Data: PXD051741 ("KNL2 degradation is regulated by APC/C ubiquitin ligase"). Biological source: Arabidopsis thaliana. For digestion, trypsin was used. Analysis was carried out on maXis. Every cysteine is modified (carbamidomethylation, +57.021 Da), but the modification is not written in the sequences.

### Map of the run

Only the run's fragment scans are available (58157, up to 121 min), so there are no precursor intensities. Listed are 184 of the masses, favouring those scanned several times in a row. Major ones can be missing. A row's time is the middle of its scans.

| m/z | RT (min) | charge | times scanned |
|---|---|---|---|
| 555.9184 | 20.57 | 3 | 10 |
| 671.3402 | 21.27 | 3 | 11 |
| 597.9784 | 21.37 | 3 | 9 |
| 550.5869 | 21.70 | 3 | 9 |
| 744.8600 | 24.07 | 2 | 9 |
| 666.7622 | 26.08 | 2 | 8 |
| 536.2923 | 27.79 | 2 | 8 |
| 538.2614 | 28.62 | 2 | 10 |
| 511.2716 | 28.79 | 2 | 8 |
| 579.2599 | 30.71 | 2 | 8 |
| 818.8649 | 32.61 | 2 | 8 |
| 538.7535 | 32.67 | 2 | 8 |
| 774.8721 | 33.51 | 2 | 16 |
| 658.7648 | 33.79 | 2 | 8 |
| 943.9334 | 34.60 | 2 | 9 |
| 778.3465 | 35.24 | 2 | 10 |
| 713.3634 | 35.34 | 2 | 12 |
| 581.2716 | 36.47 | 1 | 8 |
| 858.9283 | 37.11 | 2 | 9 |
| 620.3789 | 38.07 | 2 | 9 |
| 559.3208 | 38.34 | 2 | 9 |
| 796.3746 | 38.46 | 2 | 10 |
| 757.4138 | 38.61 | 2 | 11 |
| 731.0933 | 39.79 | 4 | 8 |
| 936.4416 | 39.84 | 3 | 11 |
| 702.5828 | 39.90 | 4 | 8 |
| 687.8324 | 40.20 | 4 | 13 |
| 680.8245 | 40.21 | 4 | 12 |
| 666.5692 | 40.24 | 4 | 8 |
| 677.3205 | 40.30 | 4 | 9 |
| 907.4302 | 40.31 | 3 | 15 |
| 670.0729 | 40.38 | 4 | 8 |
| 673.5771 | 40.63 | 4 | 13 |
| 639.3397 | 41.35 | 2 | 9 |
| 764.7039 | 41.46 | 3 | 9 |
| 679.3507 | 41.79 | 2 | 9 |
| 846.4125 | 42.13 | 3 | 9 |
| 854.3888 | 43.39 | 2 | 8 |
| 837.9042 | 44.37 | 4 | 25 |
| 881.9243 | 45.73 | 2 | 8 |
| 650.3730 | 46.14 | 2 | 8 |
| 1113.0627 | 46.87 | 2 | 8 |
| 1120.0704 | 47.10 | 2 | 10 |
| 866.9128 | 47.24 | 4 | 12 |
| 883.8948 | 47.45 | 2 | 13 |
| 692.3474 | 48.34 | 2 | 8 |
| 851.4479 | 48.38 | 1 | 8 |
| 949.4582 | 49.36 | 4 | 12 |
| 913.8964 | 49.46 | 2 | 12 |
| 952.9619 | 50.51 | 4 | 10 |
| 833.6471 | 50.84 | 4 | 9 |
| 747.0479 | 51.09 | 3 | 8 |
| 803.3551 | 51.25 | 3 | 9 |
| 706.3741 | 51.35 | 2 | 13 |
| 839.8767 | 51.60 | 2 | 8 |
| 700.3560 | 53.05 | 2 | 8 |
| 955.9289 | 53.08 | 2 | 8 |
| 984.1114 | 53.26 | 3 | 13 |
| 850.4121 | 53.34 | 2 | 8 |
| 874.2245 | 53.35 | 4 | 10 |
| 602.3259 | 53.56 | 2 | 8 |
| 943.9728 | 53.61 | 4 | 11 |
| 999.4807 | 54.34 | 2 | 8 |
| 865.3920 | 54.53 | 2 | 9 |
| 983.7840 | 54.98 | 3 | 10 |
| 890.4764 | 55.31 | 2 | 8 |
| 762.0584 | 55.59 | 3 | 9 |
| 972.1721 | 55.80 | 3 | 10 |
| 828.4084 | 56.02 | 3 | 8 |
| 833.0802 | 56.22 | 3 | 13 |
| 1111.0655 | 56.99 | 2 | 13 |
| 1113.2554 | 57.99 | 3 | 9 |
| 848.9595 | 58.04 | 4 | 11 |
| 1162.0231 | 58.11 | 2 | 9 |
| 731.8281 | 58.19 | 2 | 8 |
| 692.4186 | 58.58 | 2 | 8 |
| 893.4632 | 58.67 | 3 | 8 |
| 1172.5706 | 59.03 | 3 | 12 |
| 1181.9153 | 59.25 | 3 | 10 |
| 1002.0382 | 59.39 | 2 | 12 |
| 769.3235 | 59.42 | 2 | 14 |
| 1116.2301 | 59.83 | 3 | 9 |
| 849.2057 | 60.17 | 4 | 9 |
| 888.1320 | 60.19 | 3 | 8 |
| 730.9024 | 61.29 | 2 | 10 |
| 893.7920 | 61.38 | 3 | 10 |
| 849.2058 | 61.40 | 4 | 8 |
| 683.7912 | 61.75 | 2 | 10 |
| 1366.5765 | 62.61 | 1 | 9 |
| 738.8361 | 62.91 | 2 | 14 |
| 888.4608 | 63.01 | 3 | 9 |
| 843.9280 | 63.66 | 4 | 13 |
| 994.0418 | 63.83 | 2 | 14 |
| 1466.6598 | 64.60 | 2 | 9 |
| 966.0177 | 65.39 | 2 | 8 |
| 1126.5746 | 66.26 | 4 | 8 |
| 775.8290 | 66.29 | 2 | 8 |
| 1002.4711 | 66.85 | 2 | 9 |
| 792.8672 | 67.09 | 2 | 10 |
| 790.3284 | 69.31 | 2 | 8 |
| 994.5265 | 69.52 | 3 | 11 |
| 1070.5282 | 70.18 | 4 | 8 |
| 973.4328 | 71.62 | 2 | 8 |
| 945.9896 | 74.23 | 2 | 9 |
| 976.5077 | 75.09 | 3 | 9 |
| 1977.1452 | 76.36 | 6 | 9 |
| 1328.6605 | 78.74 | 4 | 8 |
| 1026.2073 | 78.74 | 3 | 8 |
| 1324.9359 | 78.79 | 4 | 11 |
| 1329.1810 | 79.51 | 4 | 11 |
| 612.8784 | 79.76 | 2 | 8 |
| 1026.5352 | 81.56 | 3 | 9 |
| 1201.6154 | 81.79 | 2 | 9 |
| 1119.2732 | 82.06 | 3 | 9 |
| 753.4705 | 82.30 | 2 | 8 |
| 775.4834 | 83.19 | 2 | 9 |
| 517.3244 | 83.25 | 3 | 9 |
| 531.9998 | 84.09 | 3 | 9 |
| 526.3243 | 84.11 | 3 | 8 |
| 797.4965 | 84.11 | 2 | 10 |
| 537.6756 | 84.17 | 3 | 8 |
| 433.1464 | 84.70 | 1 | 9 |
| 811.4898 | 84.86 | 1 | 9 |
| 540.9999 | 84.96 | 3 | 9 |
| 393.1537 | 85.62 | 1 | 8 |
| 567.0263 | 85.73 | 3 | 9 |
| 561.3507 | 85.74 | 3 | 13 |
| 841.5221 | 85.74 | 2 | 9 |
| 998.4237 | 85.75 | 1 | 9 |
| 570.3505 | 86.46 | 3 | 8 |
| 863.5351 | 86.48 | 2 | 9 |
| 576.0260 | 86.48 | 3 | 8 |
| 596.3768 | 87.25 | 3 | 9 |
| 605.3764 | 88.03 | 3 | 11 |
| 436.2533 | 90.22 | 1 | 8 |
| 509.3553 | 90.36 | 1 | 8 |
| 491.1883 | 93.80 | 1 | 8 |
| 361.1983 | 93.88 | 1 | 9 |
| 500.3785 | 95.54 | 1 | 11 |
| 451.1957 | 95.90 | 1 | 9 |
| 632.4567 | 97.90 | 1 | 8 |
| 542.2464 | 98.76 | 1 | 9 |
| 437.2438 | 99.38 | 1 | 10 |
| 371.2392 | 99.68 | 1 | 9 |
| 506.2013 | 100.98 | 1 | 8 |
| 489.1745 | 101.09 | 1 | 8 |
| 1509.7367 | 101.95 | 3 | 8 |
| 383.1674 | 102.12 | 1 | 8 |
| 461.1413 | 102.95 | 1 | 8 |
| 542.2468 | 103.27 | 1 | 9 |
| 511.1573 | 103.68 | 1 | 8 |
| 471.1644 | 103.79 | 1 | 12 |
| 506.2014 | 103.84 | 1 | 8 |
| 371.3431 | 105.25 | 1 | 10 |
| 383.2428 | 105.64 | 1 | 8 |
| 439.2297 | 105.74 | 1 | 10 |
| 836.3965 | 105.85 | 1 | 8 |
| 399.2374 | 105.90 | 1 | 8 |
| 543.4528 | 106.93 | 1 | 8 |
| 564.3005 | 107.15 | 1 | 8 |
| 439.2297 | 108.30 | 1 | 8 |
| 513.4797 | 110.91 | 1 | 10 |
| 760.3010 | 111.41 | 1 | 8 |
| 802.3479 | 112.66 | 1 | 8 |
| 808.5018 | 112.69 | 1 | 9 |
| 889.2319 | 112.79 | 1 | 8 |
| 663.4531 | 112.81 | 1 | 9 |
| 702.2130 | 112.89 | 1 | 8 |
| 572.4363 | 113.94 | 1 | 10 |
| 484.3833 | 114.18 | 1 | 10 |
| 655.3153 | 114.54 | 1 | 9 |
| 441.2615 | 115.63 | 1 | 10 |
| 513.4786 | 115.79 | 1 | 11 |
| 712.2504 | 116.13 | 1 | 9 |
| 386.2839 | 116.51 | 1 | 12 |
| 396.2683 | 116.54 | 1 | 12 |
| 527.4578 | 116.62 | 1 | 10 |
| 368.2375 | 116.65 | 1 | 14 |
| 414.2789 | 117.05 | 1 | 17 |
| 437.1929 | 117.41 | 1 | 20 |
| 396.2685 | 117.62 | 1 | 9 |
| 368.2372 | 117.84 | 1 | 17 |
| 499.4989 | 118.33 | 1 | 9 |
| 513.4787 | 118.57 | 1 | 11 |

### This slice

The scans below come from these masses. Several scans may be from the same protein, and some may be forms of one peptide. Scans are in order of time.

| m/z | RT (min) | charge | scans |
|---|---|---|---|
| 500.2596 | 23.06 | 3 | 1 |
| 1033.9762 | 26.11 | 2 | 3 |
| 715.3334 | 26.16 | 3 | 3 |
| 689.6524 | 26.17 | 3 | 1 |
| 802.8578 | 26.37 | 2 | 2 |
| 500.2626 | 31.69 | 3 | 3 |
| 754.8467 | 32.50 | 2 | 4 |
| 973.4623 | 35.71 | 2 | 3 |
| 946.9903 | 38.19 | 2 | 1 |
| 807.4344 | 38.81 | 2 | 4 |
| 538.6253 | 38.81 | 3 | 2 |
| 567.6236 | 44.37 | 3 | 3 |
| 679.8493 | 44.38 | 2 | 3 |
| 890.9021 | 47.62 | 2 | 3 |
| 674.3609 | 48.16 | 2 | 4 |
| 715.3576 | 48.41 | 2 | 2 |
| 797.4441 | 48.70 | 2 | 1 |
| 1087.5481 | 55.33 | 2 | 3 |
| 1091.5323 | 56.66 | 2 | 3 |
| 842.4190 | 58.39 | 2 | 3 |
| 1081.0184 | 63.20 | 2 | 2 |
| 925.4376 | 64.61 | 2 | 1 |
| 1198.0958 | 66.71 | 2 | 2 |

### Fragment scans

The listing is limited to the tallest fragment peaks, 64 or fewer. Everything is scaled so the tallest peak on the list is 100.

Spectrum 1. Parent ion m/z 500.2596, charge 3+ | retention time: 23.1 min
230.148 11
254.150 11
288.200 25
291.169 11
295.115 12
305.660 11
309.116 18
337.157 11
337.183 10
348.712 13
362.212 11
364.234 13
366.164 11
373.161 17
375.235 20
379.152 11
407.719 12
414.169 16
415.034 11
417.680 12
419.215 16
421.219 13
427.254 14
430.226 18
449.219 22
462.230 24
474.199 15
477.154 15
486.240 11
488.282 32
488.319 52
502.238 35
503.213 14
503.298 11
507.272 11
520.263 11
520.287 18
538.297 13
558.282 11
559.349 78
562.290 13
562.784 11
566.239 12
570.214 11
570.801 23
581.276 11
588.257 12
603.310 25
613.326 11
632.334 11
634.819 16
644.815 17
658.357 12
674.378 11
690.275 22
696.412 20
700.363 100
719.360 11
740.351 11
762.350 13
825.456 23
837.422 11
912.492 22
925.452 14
What each peak is: 375.235: y3+; 488.319: y4+; 559.349: y5+; 696.412: y6+; 348.712: y6++; 825.456: y7+; 912.492: y8+; 507.272: y9++; 644.815: y11++; 486.240: b4+; 562.290: y10-H2O++; 474.199: internal PM[Oxidation]QT; 690.275: internal PM[Oxidation]QTSE
Candidates:
#1 IPM[Oxidation]QTSEHALTVR (99%)
Source protein: Cleavage and polyadenylation specificity factor subunit 1 (CPSF160, Q9FGR0)
Likely interfering peptide: TKVELSHPDAELR/3 at m/z 498.93, with 230.148: b2+; 288.200: y2+; 488.282: y4+; 603.310: y5+; 700.363: y6+; 837.422: y7+

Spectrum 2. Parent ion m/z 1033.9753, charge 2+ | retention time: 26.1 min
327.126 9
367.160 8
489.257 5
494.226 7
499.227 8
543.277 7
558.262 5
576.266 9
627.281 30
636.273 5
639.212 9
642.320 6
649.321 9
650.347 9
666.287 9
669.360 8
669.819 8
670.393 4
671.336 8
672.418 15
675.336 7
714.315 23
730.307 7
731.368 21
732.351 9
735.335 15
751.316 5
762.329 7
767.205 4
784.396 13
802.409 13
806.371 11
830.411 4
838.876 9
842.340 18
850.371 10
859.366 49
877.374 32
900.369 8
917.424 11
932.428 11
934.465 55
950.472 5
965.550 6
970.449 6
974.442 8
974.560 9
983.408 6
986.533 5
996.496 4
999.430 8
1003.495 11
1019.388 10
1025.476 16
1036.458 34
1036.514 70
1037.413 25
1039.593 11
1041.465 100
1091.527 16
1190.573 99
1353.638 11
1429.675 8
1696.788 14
What each peak is: 735.335: y7+; 806.371: y8+; 1190.573: y12+; 1353.638: y13+; 1696.788: y16+; 499.227: b4+; 627.281: b5+; 714.315: b6+; 877.374: b7+; 974.442: b8+; 859.366: b7-H2O+; 1025.476: parent-NH3++; 543.277: internal PSSLAS
Candidates:
#1 NQQQQSYPSSLASANSSNR (90%)
Source protein: Methyltransferase-like protein 1 (C24_LOCUS17477, A0A5S9XQV3)

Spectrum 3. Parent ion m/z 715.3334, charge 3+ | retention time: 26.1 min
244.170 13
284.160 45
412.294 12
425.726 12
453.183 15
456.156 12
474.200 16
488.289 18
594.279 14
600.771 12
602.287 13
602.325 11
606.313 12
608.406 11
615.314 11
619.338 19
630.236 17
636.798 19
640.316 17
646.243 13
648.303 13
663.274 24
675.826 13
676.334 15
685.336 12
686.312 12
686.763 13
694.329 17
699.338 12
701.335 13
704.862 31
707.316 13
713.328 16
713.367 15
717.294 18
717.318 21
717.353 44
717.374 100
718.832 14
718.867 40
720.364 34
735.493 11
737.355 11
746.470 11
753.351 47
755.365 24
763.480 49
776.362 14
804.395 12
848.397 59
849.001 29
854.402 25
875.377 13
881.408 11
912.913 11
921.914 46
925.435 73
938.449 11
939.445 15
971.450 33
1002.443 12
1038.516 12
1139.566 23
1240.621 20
What each peak is: 753.351: y6+; 854.402: y7+; 925.435: y8+; 1038.516: y9+; 1139.566: y10+; 1240.621: y11+; 848.397: y16++; 921.914: y17++; 971.450: y18++; 912.913: y17-H2O++; 939.445: y18-CH4SO++; 284.160: b3-H2O+; 636.798: b13-H2O++
Candidates:
#1 TTVM[Oxidation]SGSSHTTLATNTESFR (99%)
Source protein: Protein MODIFIER OF SNC1 1 (MOS1, Q9SB63)

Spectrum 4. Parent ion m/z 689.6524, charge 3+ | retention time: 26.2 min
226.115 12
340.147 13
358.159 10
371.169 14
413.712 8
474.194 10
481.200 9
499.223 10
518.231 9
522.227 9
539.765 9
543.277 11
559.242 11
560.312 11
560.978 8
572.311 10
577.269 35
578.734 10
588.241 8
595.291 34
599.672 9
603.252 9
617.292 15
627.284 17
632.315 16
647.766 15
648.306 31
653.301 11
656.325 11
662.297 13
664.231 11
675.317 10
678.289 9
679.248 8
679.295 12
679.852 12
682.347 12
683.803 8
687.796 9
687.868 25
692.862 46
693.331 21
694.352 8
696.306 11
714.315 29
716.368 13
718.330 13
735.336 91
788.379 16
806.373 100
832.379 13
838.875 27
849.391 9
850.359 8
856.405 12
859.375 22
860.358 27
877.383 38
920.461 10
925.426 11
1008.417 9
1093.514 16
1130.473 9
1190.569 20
Same neutral mass as scan 2, in a different charge state and at about the same time. Shared peaks include scan 2's b4+, b5+, b6+, b7+, y7+, y8+ and y12+.
What each peak is: 577.269: y5+; 648.306: y6+; 735.336: y7+; 806.373: y8+; 1093.514: y11+; 1190.569: y12+; 371.169: b3+; 499.223: b4+; 627.284: b5+; 714.315: b6+; 877.383: b7+; 696.306: b6-H2O+; 859.375: b7-H2O+; 860.358: b7-NH3+; 1130.473: b10-H2O+; 543.277: internal PSSLAS
Candidates:
#1 NQQQQSYPSSLASANSSNR (99%)
Source protein: Methyltransferase-like protein 1 (C24_LOCUS17477, A0A5S9XQV3)

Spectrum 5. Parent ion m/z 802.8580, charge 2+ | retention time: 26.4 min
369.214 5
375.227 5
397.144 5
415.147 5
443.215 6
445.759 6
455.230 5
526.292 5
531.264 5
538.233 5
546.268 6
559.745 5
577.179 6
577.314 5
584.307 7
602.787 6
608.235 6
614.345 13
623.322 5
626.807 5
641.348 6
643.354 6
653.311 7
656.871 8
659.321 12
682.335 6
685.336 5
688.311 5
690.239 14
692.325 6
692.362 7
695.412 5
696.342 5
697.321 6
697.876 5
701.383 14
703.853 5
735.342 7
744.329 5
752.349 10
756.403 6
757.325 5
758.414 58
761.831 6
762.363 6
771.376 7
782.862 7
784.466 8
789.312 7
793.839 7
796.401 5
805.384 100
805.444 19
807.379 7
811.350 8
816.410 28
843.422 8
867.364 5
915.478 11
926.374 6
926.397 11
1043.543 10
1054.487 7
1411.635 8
What each peak is: 375.227: y3+; 614.345: y6+; 701.383: y7+; 816.410: y8+; 915.478: y9+; 1043.543: y10+; 415.147: b4+; 690.239: b6+; 789.312: b7+; 688.311: y13-NH3++
Candidates:
#1 [Delta:H(2)C(2)]-EGDSM[Oxidation]QVDSPAAVEK (80%)
Source protein: 26S proteasome non-ATPase regulatory subunit 1 homolog A (RPN2A, O48844), if the peptide is right

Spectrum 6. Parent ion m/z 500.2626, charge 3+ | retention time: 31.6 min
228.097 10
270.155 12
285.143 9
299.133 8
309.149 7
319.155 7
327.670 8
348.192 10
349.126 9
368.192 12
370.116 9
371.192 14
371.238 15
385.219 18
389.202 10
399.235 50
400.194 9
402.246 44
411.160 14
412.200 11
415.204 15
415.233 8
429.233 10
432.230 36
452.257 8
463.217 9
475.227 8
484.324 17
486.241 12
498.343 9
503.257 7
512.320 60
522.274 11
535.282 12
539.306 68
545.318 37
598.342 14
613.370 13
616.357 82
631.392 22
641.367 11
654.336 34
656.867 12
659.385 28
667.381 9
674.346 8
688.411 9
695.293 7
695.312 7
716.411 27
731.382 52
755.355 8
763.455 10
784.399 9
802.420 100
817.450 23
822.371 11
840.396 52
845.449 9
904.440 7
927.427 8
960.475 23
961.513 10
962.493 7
What each peak is: 402.246: y3+; 539.306: y4+; 270.155: y4++; 654.336: y5+; 327.670: y5++; 840.396: y7+; 399.235: b3+; 512.320: b4+; 659.385: b5+; 716.411: b6+; 845.449: b7+; 960.475: b8+; 385.219: y3-NH3+; 522.274: y4-NH3+; 319.155: y5-NH3++; 371.238: a3+; 484.324: a4+; 631.392: a5+; 688.411: a6+
Candidates:
#1 RLELFGEDHNIR (99%)
Source protein: Methyltransferase-like protein 1 (C24_LOCUS17477, A0A5S9XQV3)

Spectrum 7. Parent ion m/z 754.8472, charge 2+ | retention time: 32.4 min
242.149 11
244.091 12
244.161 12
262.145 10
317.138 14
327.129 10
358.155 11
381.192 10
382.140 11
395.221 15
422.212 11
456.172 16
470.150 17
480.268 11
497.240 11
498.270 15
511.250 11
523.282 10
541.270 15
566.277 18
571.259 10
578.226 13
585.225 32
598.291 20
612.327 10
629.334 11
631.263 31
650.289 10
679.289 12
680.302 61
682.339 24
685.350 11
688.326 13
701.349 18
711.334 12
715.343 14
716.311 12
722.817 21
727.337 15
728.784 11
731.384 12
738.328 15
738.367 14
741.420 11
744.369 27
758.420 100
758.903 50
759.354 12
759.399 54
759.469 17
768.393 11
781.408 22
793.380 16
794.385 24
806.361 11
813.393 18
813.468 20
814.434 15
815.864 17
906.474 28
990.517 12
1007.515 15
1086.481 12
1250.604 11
What each peak is: 680.302: y5+; 793.380: y6+; 906.474: y7+; 1007.515: y8+; 1250.604: y11+; 716.311: b7+; 1086.481: b10+; 585.225: b6-H2O+
Candidates:
#1 EEGADTLIEQM[Oxidation]TR (99%)
Source protein: 26S proteasome non-ATPase regulatory subunit 1 homolog A (RPN2A, O48844) (or a close relative)

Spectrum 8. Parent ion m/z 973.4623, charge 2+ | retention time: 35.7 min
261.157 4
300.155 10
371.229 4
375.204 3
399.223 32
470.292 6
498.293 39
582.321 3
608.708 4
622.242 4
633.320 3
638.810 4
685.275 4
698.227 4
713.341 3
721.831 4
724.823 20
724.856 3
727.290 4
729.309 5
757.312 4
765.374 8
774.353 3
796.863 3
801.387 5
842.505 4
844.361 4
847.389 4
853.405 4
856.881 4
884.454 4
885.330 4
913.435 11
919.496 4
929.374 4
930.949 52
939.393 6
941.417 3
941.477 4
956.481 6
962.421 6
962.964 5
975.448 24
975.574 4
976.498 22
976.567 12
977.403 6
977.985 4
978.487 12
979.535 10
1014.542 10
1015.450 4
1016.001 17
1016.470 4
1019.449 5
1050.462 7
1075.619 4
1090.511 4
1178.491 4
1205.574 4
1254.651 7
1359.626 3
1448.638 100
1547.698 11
What each peak is: 1050.462: y10+; 1448.638: y14+; 724.823: y14++; 1547.698: y15+; 774.353: y15++; 300.155: b3+; 399.223: b4+; 498.293: b5+; 371.229: a4+
Candidates:
#1 AEVVVPATESDGDDSVVEK (60%)
Source protein: Coiled-coil protein (C24_LOCUS10909, A0A5S9X7I1), if the peptide is right

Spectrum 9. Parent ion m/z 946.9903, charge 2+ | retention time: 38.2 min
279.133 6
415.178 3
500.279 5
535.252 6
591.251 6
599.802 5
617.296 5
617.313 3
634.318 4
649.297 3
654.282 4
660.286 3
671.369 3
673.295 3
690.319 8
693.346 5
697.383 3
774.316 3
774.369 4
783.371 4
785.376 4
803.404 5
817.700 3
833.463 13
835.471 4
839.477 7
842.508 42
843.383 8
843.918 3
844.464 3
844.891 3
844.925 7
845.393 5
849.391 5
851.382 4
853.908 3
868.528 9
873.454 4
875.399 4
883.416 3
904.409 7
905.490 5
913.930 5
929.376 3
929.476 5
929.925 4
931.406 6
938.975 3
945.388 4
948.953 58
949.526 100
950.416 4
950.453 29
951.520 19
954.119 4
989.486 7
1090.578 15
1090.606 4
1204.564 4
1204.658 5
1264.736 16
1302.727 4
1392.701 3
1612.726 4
What each peak is: 500.279: y4+; 833.463: y7+; 1090.578: y9+; 1302.727: y11+; 873.454: y16++; 591.251: b6+; 690.319: b7+; 803.404: b8+; 989.486: b9+; 673.295: b7-NH3+
Candidates:
#1 FSGNNAVIWAPVHPQQK (90%)
Source protein: Protein MODIFIER OF SNC1 1 (MOS1, Q9SB63)

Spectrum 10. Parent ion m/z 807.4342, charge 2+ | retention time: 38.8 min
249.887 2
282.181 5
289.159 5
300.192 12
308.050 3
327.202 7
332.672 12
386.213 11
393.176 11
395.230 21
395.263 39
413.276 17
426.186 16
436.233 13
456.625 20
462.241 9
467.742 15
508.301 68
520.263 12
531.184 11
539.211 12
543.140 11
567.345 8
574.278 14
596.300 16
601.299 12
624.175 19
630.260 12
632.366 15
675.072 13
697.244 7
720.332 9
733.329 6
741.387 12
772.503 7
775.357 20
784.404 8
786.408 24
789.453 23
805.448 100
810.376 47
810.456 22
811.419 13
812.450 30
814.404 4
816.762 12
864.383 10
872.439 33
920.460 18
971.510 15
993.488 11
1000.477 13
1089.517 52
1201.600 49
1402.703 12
What each peak is: 508.301: y4+; 872.439: y7+; 1201.600: y10+; 601.299: y10++; 300.192: b3+; 413.276: b4+; 282.181: b3-H2O+; 395.263: b4-H2O+
Candidates:
#1 IVSLLSESYNPHVR (90%)
Source protein: 26S proteasome non-ATPase regulatory subunit 1 homolog A (RPN2A, O48844) (or a close relative)

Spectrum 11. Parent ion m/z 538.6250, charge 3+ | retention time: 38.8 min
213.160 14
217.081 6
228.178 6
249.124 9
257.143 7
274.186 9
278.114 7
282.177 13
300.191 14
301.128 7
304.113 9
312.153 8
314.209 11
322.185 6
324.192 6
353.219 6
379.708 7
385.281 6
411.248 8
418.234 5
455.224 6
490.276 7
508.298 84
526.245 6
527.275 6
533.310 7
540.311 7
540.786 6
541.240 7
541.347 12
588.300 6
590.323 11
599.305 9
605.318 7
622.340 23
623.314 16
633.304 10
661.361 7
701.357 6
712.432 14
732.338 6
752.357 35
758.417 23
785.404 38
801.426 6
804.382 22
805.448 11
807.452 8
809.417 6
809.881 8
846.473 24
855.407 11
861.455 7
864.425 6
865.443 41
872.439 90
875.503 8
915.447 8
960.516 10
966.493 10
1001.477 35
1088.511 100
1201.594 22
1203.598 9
The same neutral mass as scan 10, at another charge and at about the same time. Shared peaks include scan 10's b3+, y4+, y7+ and y10+.
What each peak is: 274.186: y2+; 411.248: y3+; 508.298: y4+; 622.340: y5+; 785.404: y6+; 872.439: y7+; 1001.477: y8+; 1088.511: y9+; 1201.594: y10+; 701.357: y12++; 213.160: b2+; 300.191: b3+; 605.318: y5-NH3+; 855.407: y7-NH3+; 282.177: b3-H2O+; 217.081: internal SE; 278.114: internal YN; 304.113: internal SES; 314.209: internal SLL
Candidates:
#1 IVSLLSESYNPHVR (99%)
Source protein: 26S proteasome non-ATPase regulatory subunit 1 homolog A (RPN2A, O48844) (or a close relative)

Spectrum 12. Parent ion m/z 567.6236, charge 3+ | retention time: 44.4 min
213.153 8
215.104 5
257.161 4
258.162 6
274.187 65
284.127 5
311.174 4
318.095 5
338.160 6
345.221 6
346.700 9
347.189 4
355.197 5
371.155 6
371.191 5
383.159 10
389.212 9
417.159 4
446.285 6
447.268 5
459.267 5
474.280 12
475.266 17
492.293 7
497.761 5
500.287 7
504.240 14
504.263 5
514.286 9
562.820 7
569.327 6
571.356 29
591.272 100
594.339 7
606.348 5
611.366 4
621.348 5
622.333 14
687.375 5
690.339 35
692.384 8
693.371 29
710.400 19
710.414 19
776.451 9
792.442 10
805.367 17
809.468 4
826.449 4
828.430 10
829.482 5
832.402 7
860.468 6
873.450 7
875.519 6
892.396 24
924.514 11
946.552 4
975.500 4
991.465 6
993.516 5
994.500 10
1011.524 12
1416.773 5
What each peak is: 274.187: y2+; 389.212: y3+; 504.240: y4+; 591.272: y5+; 690.339: y6+; 805.367: y7+; 892.396: y8+; 991.465: y9+; 492.293: b4+; 710.400: b6+; 809.468: b7+; 1011.524: b9+; 257.161: y2-NH3+; 474.280: b4-H2O+; 475.266: b4-NH3+; 621.348: b5-H2O+; 622.333: b5-NH3+; 311.174: b5-H2O++; 692.384: b6-H2O+; 693.371: b6-NH3+; 346.700: b6-H2O++; 347.189: b6-NH3++; 792.442: b7-NH3+; 993.516: b9-H2O+; 994.500: b9-NH3+; 215.104: internal DV; 318.095: internal SDD; 417.159: internal DVSD
Candidates:
#1 QLLHFAVSDVSDDVR (99%)
Source protein: 26S proteasome non-ATPase regulatory subunit 1 homolog A (RPN2A, O48844) (or a close relative)

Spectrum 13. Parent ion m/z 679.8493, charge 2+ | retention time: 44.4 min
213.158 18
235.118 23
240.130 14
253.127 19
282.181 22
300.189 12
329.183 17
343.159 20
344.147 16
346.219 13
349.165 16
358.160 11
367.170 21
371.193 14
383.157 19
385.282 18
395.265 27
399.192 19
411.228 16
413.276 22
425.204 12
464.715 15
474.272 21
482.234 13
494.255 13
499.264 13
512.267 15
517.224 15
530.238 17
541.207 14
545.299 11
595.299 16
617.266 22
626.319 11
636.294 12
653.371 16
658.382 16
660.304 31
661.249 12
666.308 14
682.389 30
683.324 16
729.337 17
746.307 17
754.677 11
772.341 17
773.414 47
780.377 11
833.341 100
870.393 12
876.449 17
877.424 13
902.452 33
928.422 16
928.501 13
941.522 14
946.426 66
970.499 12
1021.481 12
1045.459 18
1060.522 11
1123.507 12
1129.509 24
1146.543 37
Against scan 11, this peptide measures about 255.17 Da lighter. Shared peaks include that scan's b2+ and b3+. Moved by the same mass: scan 11's y4+ to 253.127 (y2+ here), y5+ to 367.170 (y3+ here), y6+ to 530.238 (y4+ here), y7+ to 617.266 (y5+ here), y8+ to 746.307 (y6+ here).
What each peak is: 253.127: y2+; 367.170: y3+; 530.238: y4+; 617.266: y5+; 746.307: y6+; 833.341: y7+; 946.426: y8+; 1146.543: y10+; 213.158: b2+; 300.189: b3+; 413.276: b4+; 235.118: y2-H2O+; 928.422: y8-H2O+; 464.715: y8-H2O++; 1129.509: y10-NH3+; 282.181: b3-H2O+; 395.265: b4-H2O+; 385.282: a4+
Candidates:
#1 IVSLLSESYNPH (99%)
Source protein: 26S proteasome non-ATPase regulatory subunit 1 homolog A (RPN2A, O48844) (or a close relative)

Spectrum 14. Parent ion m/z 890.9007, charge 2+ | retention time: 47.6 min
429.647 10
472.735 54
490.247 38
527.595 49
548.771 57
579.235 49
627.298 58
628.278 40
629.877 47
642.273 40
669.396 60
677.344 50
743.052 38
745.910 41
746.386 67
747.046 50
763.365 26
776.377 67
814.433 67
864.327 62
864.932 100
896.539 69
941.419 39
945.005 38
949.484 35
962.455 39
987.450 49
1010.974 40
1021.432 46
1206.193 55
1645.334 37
What each peak is: nothing assigned
Candidates: not identified

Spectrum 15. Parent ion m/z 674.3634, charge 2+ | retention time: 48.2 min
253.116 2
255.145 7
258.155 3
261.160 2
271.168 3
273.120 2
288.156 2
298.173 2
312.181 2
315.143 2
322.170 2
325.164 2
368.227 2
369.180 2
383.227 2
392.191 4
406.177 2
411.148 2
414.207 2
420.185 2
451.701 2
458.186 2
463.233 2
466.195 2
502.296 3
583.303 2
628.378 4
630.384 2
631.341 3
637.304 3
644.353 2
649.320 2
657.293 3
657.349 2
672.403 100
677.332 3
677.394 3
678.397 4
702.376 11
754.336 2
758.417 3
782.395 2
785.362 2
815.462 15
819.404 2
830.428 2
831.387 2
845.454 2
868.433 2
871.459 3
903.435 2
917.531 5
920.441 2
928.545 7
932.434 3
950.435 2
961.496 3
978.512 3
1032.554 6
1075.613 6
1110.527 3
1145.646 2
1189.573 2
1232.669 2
What each peak is: 502.296: y4+; 631.341: y5+; 702.376: y6+; 815.462: y7+; 928.545: y8+; 1075.613: y9+; 273.120: b3+; 420.185: b4+; 392.191: a4+
Candidates:
#1 GSQFILAEEVVR (99%)
Source protein: Disease resistance protein RPP2A (RPP2A, F4JT78)

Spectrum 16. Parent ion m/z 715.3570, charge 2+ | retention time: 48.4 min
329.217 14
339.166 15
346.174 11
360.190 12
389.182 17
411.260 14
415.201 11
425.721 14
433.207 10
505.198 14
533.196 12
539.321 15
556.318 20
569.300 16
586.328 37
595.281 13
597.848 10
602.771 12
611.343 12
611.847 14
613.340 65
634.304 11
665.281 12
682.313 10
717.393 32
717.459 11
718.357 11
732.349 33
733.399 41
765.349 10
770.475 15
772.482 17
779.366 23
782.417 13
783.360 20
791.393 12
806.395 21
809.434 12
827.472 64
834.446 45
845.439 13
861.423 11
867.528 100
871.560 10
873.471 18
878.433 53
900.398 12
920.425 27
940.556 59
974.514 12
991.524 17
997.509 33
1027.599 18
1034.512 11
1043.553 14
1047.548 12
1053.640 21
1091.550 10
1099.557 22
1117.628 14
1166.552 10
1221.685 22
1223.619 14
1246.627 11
What each peak is: 586.328: y6+; 733.399: y7+; 834.446: y8+; 997.509: y9+; 433.207: b4+; 569.300: y6-NH3+; 415.201: b4-H2O+
Candidates:
#1 SPFTYTFPVASGR (90%)
Source protein: Receptor-like protein kinase FERONIA (FER, Q9SCZ4)

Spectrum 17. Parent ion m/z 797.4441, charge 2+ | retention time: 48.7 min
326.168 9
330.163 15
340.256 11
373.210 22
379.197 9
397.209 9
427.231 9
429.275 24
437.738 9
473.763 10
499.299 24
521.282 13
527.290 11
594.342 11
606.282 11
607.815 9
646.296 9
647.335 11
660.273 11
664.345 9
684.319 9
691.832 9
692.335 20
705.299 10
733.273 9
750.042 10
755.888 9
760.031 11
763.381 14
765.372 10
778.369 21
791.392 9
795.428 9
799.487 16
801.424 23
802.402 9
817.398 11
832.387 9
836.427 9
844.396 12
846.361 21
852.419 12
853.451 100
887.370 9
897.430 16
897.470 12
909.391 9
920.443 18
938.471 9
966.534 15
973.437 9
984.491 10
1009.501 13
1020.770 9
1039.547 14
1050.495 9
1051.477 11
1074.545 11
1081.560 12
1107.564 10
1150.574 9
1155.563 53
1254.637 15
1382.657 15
What each peak is: 897.470: y9+; 984.491: y10+; 1155.563: y12+; 1254.637: y13+; 340.256: b3+
Candidates:
#1 ILLVGNSGSGTSTIFK (90%)
Source protein: Extra-large guanine nucleotide-binding protein 1 (XLG1, O80462)

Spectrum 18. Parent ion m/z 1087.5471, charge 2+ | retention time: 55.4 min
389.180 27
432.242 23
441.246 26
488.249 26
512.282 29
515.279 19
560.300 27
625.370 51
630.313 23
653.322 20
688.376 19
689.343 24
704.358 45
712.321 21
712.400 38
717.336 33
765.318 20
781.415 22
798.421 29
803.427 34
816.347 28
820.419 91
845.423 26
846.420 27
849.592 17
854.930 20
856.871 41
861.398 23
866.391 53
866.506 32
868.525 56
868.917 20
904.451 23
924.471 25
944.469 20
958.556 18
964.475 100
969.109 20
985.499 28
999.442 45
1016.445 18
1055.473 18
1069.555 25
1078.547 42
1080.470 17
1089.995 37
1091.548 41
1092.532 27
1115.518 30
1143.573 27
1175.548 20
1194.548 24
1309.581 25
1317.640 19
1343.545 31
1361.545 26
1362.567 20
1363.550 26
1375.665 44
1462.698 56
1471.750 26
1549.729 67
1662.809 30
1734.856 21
What each peak is: 704.358: y6+; 803.427: y7+; 1375.665: y13+; 1462.698: y14+; 1549.729: y15+; 1662.809: y16+; 441.246: b5+; 512.282: b6+; 625.370: b7+; 712.400: b8+; 985.499: b11+; 1143.573: b13+; 781.415: b9-H2O+; 1078.547: parent-H2O++
Candidates:
#1 GQAAIALSSGEASDIVSEELAR (90%)
Source protein: SLH domain-containing protein (AN1_LOCUS23128, A0A654G3J9)

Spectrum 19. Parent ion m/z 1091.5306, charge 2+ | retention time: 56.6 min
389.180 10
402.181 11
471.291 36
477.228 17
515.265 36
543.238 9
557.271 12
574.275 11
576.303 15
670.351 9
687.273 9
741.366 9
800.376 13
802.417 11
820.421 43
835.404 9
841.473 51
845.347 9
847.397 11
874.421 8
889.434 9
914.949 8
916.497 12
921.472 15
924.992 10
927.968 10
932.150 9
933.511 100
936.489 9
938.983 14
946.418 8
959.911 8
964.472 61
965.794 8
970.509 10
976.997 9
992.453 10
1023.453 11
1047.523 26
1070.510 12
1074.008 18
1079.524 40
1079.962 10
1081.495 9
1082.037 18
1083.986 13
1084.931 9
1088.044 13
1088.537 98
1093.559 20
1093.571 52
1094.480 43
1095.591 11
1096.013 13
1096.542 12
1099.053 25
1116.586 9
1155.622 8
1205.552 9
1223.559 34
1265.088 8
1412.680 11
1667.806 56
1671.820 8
What each peak is: 471.291: y4+; 820.421: y6+; 1412.680: y11+; 1667.806: y14+; 402.181: b3+; 515.265: b4+; 970.509: b9+
Candidates:
#1 ICQLPSASIYDNYWPVQK (90%)
Source protein: Cleavage and polyadenylation specificity factor subunit 1 (CPSF160, Q9FGR0)

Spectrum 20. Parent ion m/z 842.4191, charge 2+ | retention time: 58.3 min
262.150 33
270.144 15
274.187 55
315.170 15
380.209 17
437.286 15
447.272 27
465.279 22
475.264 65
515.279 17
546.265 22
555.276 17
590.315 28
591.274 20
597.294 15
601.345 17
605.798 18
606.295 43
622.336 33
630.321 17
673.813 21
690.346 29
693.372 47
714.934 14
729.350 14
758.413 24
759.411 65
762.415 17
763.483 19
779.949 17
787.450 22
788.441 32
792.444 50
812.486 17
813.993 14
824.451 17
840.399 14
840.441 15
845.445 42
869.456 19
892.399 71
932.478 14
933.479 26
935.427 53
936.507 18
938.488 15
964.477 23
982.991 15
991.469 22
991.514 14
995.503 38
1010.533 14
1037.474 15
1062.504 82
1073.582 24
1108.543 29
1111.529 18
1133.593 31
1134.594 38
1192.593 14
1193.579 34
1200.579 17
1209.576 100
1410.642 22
Against scan 12, the neutral mass is about 17.03 Da lighter. Recurring here: scan 12's y2+, y5+, y6+, y8+ and y9+. Moved by the same mass: that scan's b4+ to 475.264, b6+ to 693.372, b7+ to 792.444.
What each peak is: 274.187: y2+; 591.274: y5+; 690.346: y6+; 892.399: y8+; 991.469: y9+; 1062.504: y10+; 1209.576: y11+; 673.813: y12++; 475.264: b4+; 622.336: b5+; 693.372: b6+; 792.444: b7+; 1410.642: b13+; 447.272: a4+
Candidates:
#1 [Gln->pyro-Glu]-QLLHFAVSDVSDDVR (99%)
Source protein: 26S proteasome non-ATPase regulatory subunit 1 homolog A (RPN2A, O48844) (or a close relative)

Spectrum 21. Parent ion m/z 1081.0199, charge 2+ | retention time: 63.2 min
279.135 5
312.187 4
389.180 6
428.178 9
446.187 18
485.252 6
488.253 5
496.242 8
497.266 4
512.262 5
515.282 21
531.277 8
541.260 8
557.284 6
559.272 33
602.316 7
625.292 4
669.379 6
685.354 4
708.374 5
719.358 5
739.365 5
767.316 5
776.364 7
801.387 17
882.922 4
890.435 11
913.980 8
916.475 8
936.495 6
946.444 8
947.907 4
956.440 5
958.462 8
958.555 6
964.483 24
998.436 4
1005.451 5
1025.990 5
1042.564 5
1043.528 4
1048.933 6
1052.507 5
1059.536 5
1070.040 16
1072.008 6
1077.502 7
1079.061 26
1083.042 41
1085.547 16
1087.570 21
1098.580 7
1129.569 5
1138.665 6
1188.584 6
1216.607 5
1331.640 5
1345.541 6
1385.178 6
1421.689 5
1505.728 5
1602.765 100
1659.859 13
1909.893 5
What each peak is: 485.252: y3+; 946.444: y7+; 1059.536: y8+; 1505.728: y12+; 1602.765: y13+; 446.187: b5+; 559.272: b6+; 428.178: b5-H2O+; 541.260: b6-H2O+; 956.440: b10-H2O+; 531.277: a6+; 1072.008: parent-H2O++
Candidates:
#1 EGTSAIPGFNQIQFEGFYR (90%)
Source protein: DNA-directed RNA polymerase subunit beta (rpoB, P50546)

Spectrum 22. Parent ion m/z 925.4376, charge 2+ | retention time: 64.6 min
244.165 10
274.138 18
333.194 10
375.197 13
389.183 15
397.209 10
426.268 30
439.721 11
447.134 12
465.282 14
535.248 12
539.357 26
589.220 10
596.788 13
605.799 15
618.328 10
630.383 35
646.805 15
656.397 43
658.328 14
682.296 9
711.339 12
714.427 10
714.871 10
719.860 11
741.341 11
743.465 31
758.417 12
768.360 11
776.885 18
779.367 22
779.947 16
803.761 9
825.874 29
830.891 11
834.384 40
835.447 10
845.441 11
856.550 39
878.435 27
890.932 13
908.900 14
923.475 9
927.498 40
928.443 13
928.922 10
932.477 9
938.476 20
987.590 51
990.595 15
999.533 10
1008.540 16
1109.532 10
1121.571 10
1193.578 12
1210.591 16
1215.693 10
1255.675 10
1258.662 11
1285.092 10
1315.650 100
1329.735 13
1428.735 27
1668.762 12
What each peak is: 656.397: y6+; 447.134: b4+
Candidates:
#1 DTDDFDSGDIIPIIADK (60%)
Source protein: Disease resistance protein RPP2A (RPP2A, F4JT78), if the peptide is right

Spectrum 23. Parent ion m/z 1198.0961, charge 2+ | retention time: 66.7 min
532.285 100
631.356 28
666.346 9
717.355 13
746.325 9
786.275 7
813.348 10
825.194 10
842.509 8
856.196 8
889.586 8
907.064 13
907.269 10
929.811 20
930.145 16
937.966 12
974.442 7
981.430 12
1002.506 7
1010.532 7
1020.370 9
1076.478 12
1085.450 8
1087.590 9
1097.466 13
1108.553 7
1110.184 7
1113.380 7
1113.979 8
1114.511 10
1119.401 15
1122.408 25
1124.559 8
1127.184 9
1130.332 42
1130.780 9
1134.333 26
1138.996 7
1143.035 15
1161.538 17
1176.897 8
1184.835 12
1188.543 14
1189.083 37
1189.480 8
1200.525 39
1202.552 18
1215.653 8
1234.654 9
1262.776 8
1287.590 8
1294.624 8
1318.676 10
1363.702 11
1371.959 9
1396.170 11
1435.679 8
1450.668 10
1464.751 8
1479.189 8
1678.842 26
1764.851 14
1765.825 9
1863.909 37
What each peak is: 532.285: y4+; 631.356: y5+; 1087.590: y9+; 1234.654: y10+; 1363.702: y11+; 1464.751: y12+; 1678.842: y14+; 1124.559: y20++; 717.355: b7+; 1161.538: b11+; 1764.851: b16+; 1863.909: b17+; 937.966: y16-NH3++; 1189.083: parent-H2O++
Candidates:
#1 FDGALNVDVTEFQTNLVPYPR (90%)
Source protein: Tubulin alpha-6 chain (TUBA6, P29511) (or a close relative)

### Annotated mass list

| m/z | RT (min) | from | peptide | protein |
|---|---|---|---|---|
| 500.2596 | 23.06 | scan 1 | IPM[Oxidation]QTSEHALTVR | CPSF160 |
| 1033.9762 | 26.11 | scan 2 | NQQQQSYPSSLASANSSNR | Methyltransferase-like protein 1 (A0A5S9XQV3) |
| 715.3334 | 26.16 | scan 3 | TTVM[Oxidation]SGSSHTTLATNTESFR | MOS1 |
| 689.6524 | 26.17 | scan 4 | NQQQQSYPSSLASANSSNR | Methyltransferase-like protein 1 (A0A5S9XQV3) |
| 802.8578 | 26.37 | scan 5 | [Delta:H(2)C(2)]-EGDSM[Oxidation]QVDSPAAVEK (uncertain) | RPN2A, if the peptide is right |
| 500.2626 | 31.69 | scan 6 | RLELFGEDHNIR | Methyltransferase-like protein 1 (A0A5S9XQV3) |
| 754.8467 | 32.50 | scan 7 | EEGADTLIEQM[Oxidation]TR | RPN2A (or a close relative) |
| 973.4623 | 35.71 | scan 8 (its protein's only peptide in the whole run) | AEVVVPATESDGDDSVVEK (uncertain) | Coiled-coil protein (A0A5S9X7I1), if the peptide is right (rests on one peptide) |
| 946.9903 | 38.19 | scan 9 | FSGNNAVIWAPVHPQQK | MOS1 |
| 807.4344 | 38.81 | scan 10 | IVSLLSESYNPHVR | RPN2A (or a close relative) |
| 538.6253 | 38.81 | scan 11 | IVSLLSESYNPHVR | RPN2A (or a close relative) |
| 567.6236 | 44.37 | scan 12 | QLLHFAVSDVSDDVR | RPN2A (or a close relative) |
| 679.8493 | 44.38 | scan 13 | IVSLLSESYNPH | RPN2A (or a close relative) |
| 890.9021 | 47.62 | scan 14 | unknown | - |
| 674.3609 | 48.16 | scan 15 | GSQFILAEEVVR | RPP2A |
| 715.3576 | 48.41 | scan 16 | SPFTYTFPVASGR | FER |
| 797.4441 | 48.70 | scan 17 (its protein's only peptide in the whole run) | ILLVGNSGSGTSTIFK | XLG1 (rests on one peptide) |
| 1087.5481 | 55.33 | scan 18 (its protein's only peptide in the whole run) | GQAAIALSSGEASDIVSEELAR | SLH domain-containing protein (A0A654G3J9) (rests on one peptide) |
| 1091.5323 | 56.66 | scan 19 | ICQLPSASIYDNYWPVQK | CPSF160 |
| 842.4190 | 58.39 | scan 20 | [Gln->pyro-Glu]-QLLHFAVSDVSDDVR | RPN2A (or a close relative) |
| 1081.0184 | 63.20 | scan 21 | EGTSAIPGFNQIQFEGFYR | rpoB |
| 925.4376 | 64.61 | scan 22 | DTDDFDSGDIIPIIADK (uncertain) | RPP2A, if the peptide is right |
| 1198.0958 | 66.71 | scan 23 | FDGALNVDVTEFQTNLVPYPR | TUBA6 (or a close relative) |

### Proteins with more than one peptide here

- Scans 1 and 19: 2 peptides of Cleavage and polyadenylation specificity factor subunit 1 (CPSF160, Q9FGR0). These scans cover residues 1000-1017 and 1103-1115 of its 1442 residues.
- Scans 2, 4 and 6: 2 peptides of Methyltransferase-like protein 1 (C24_LOCUS17477, A0A5S9XQV3). These scans cover residues 796-807 and 872-890 of its 963 residues.
- Scans 3 and 9: 2 peptides of Protein MODIFIER OF SNC1 1 (MOS1, Q9SB63). These scans cover residues 623-642 and 957-973 of its 1412 residues.
- Scans 7, 10, 11, 12, 13 and 20: 4 peptides of 26S proteasome non-ATPase regulatory subunit 1 homolog A (RPN2A, O48844). These scans cover residues 570-582, 611-625 and 646-659 of its 1004 residues. Each could also come from a close relative. Scan 5 may belong here too.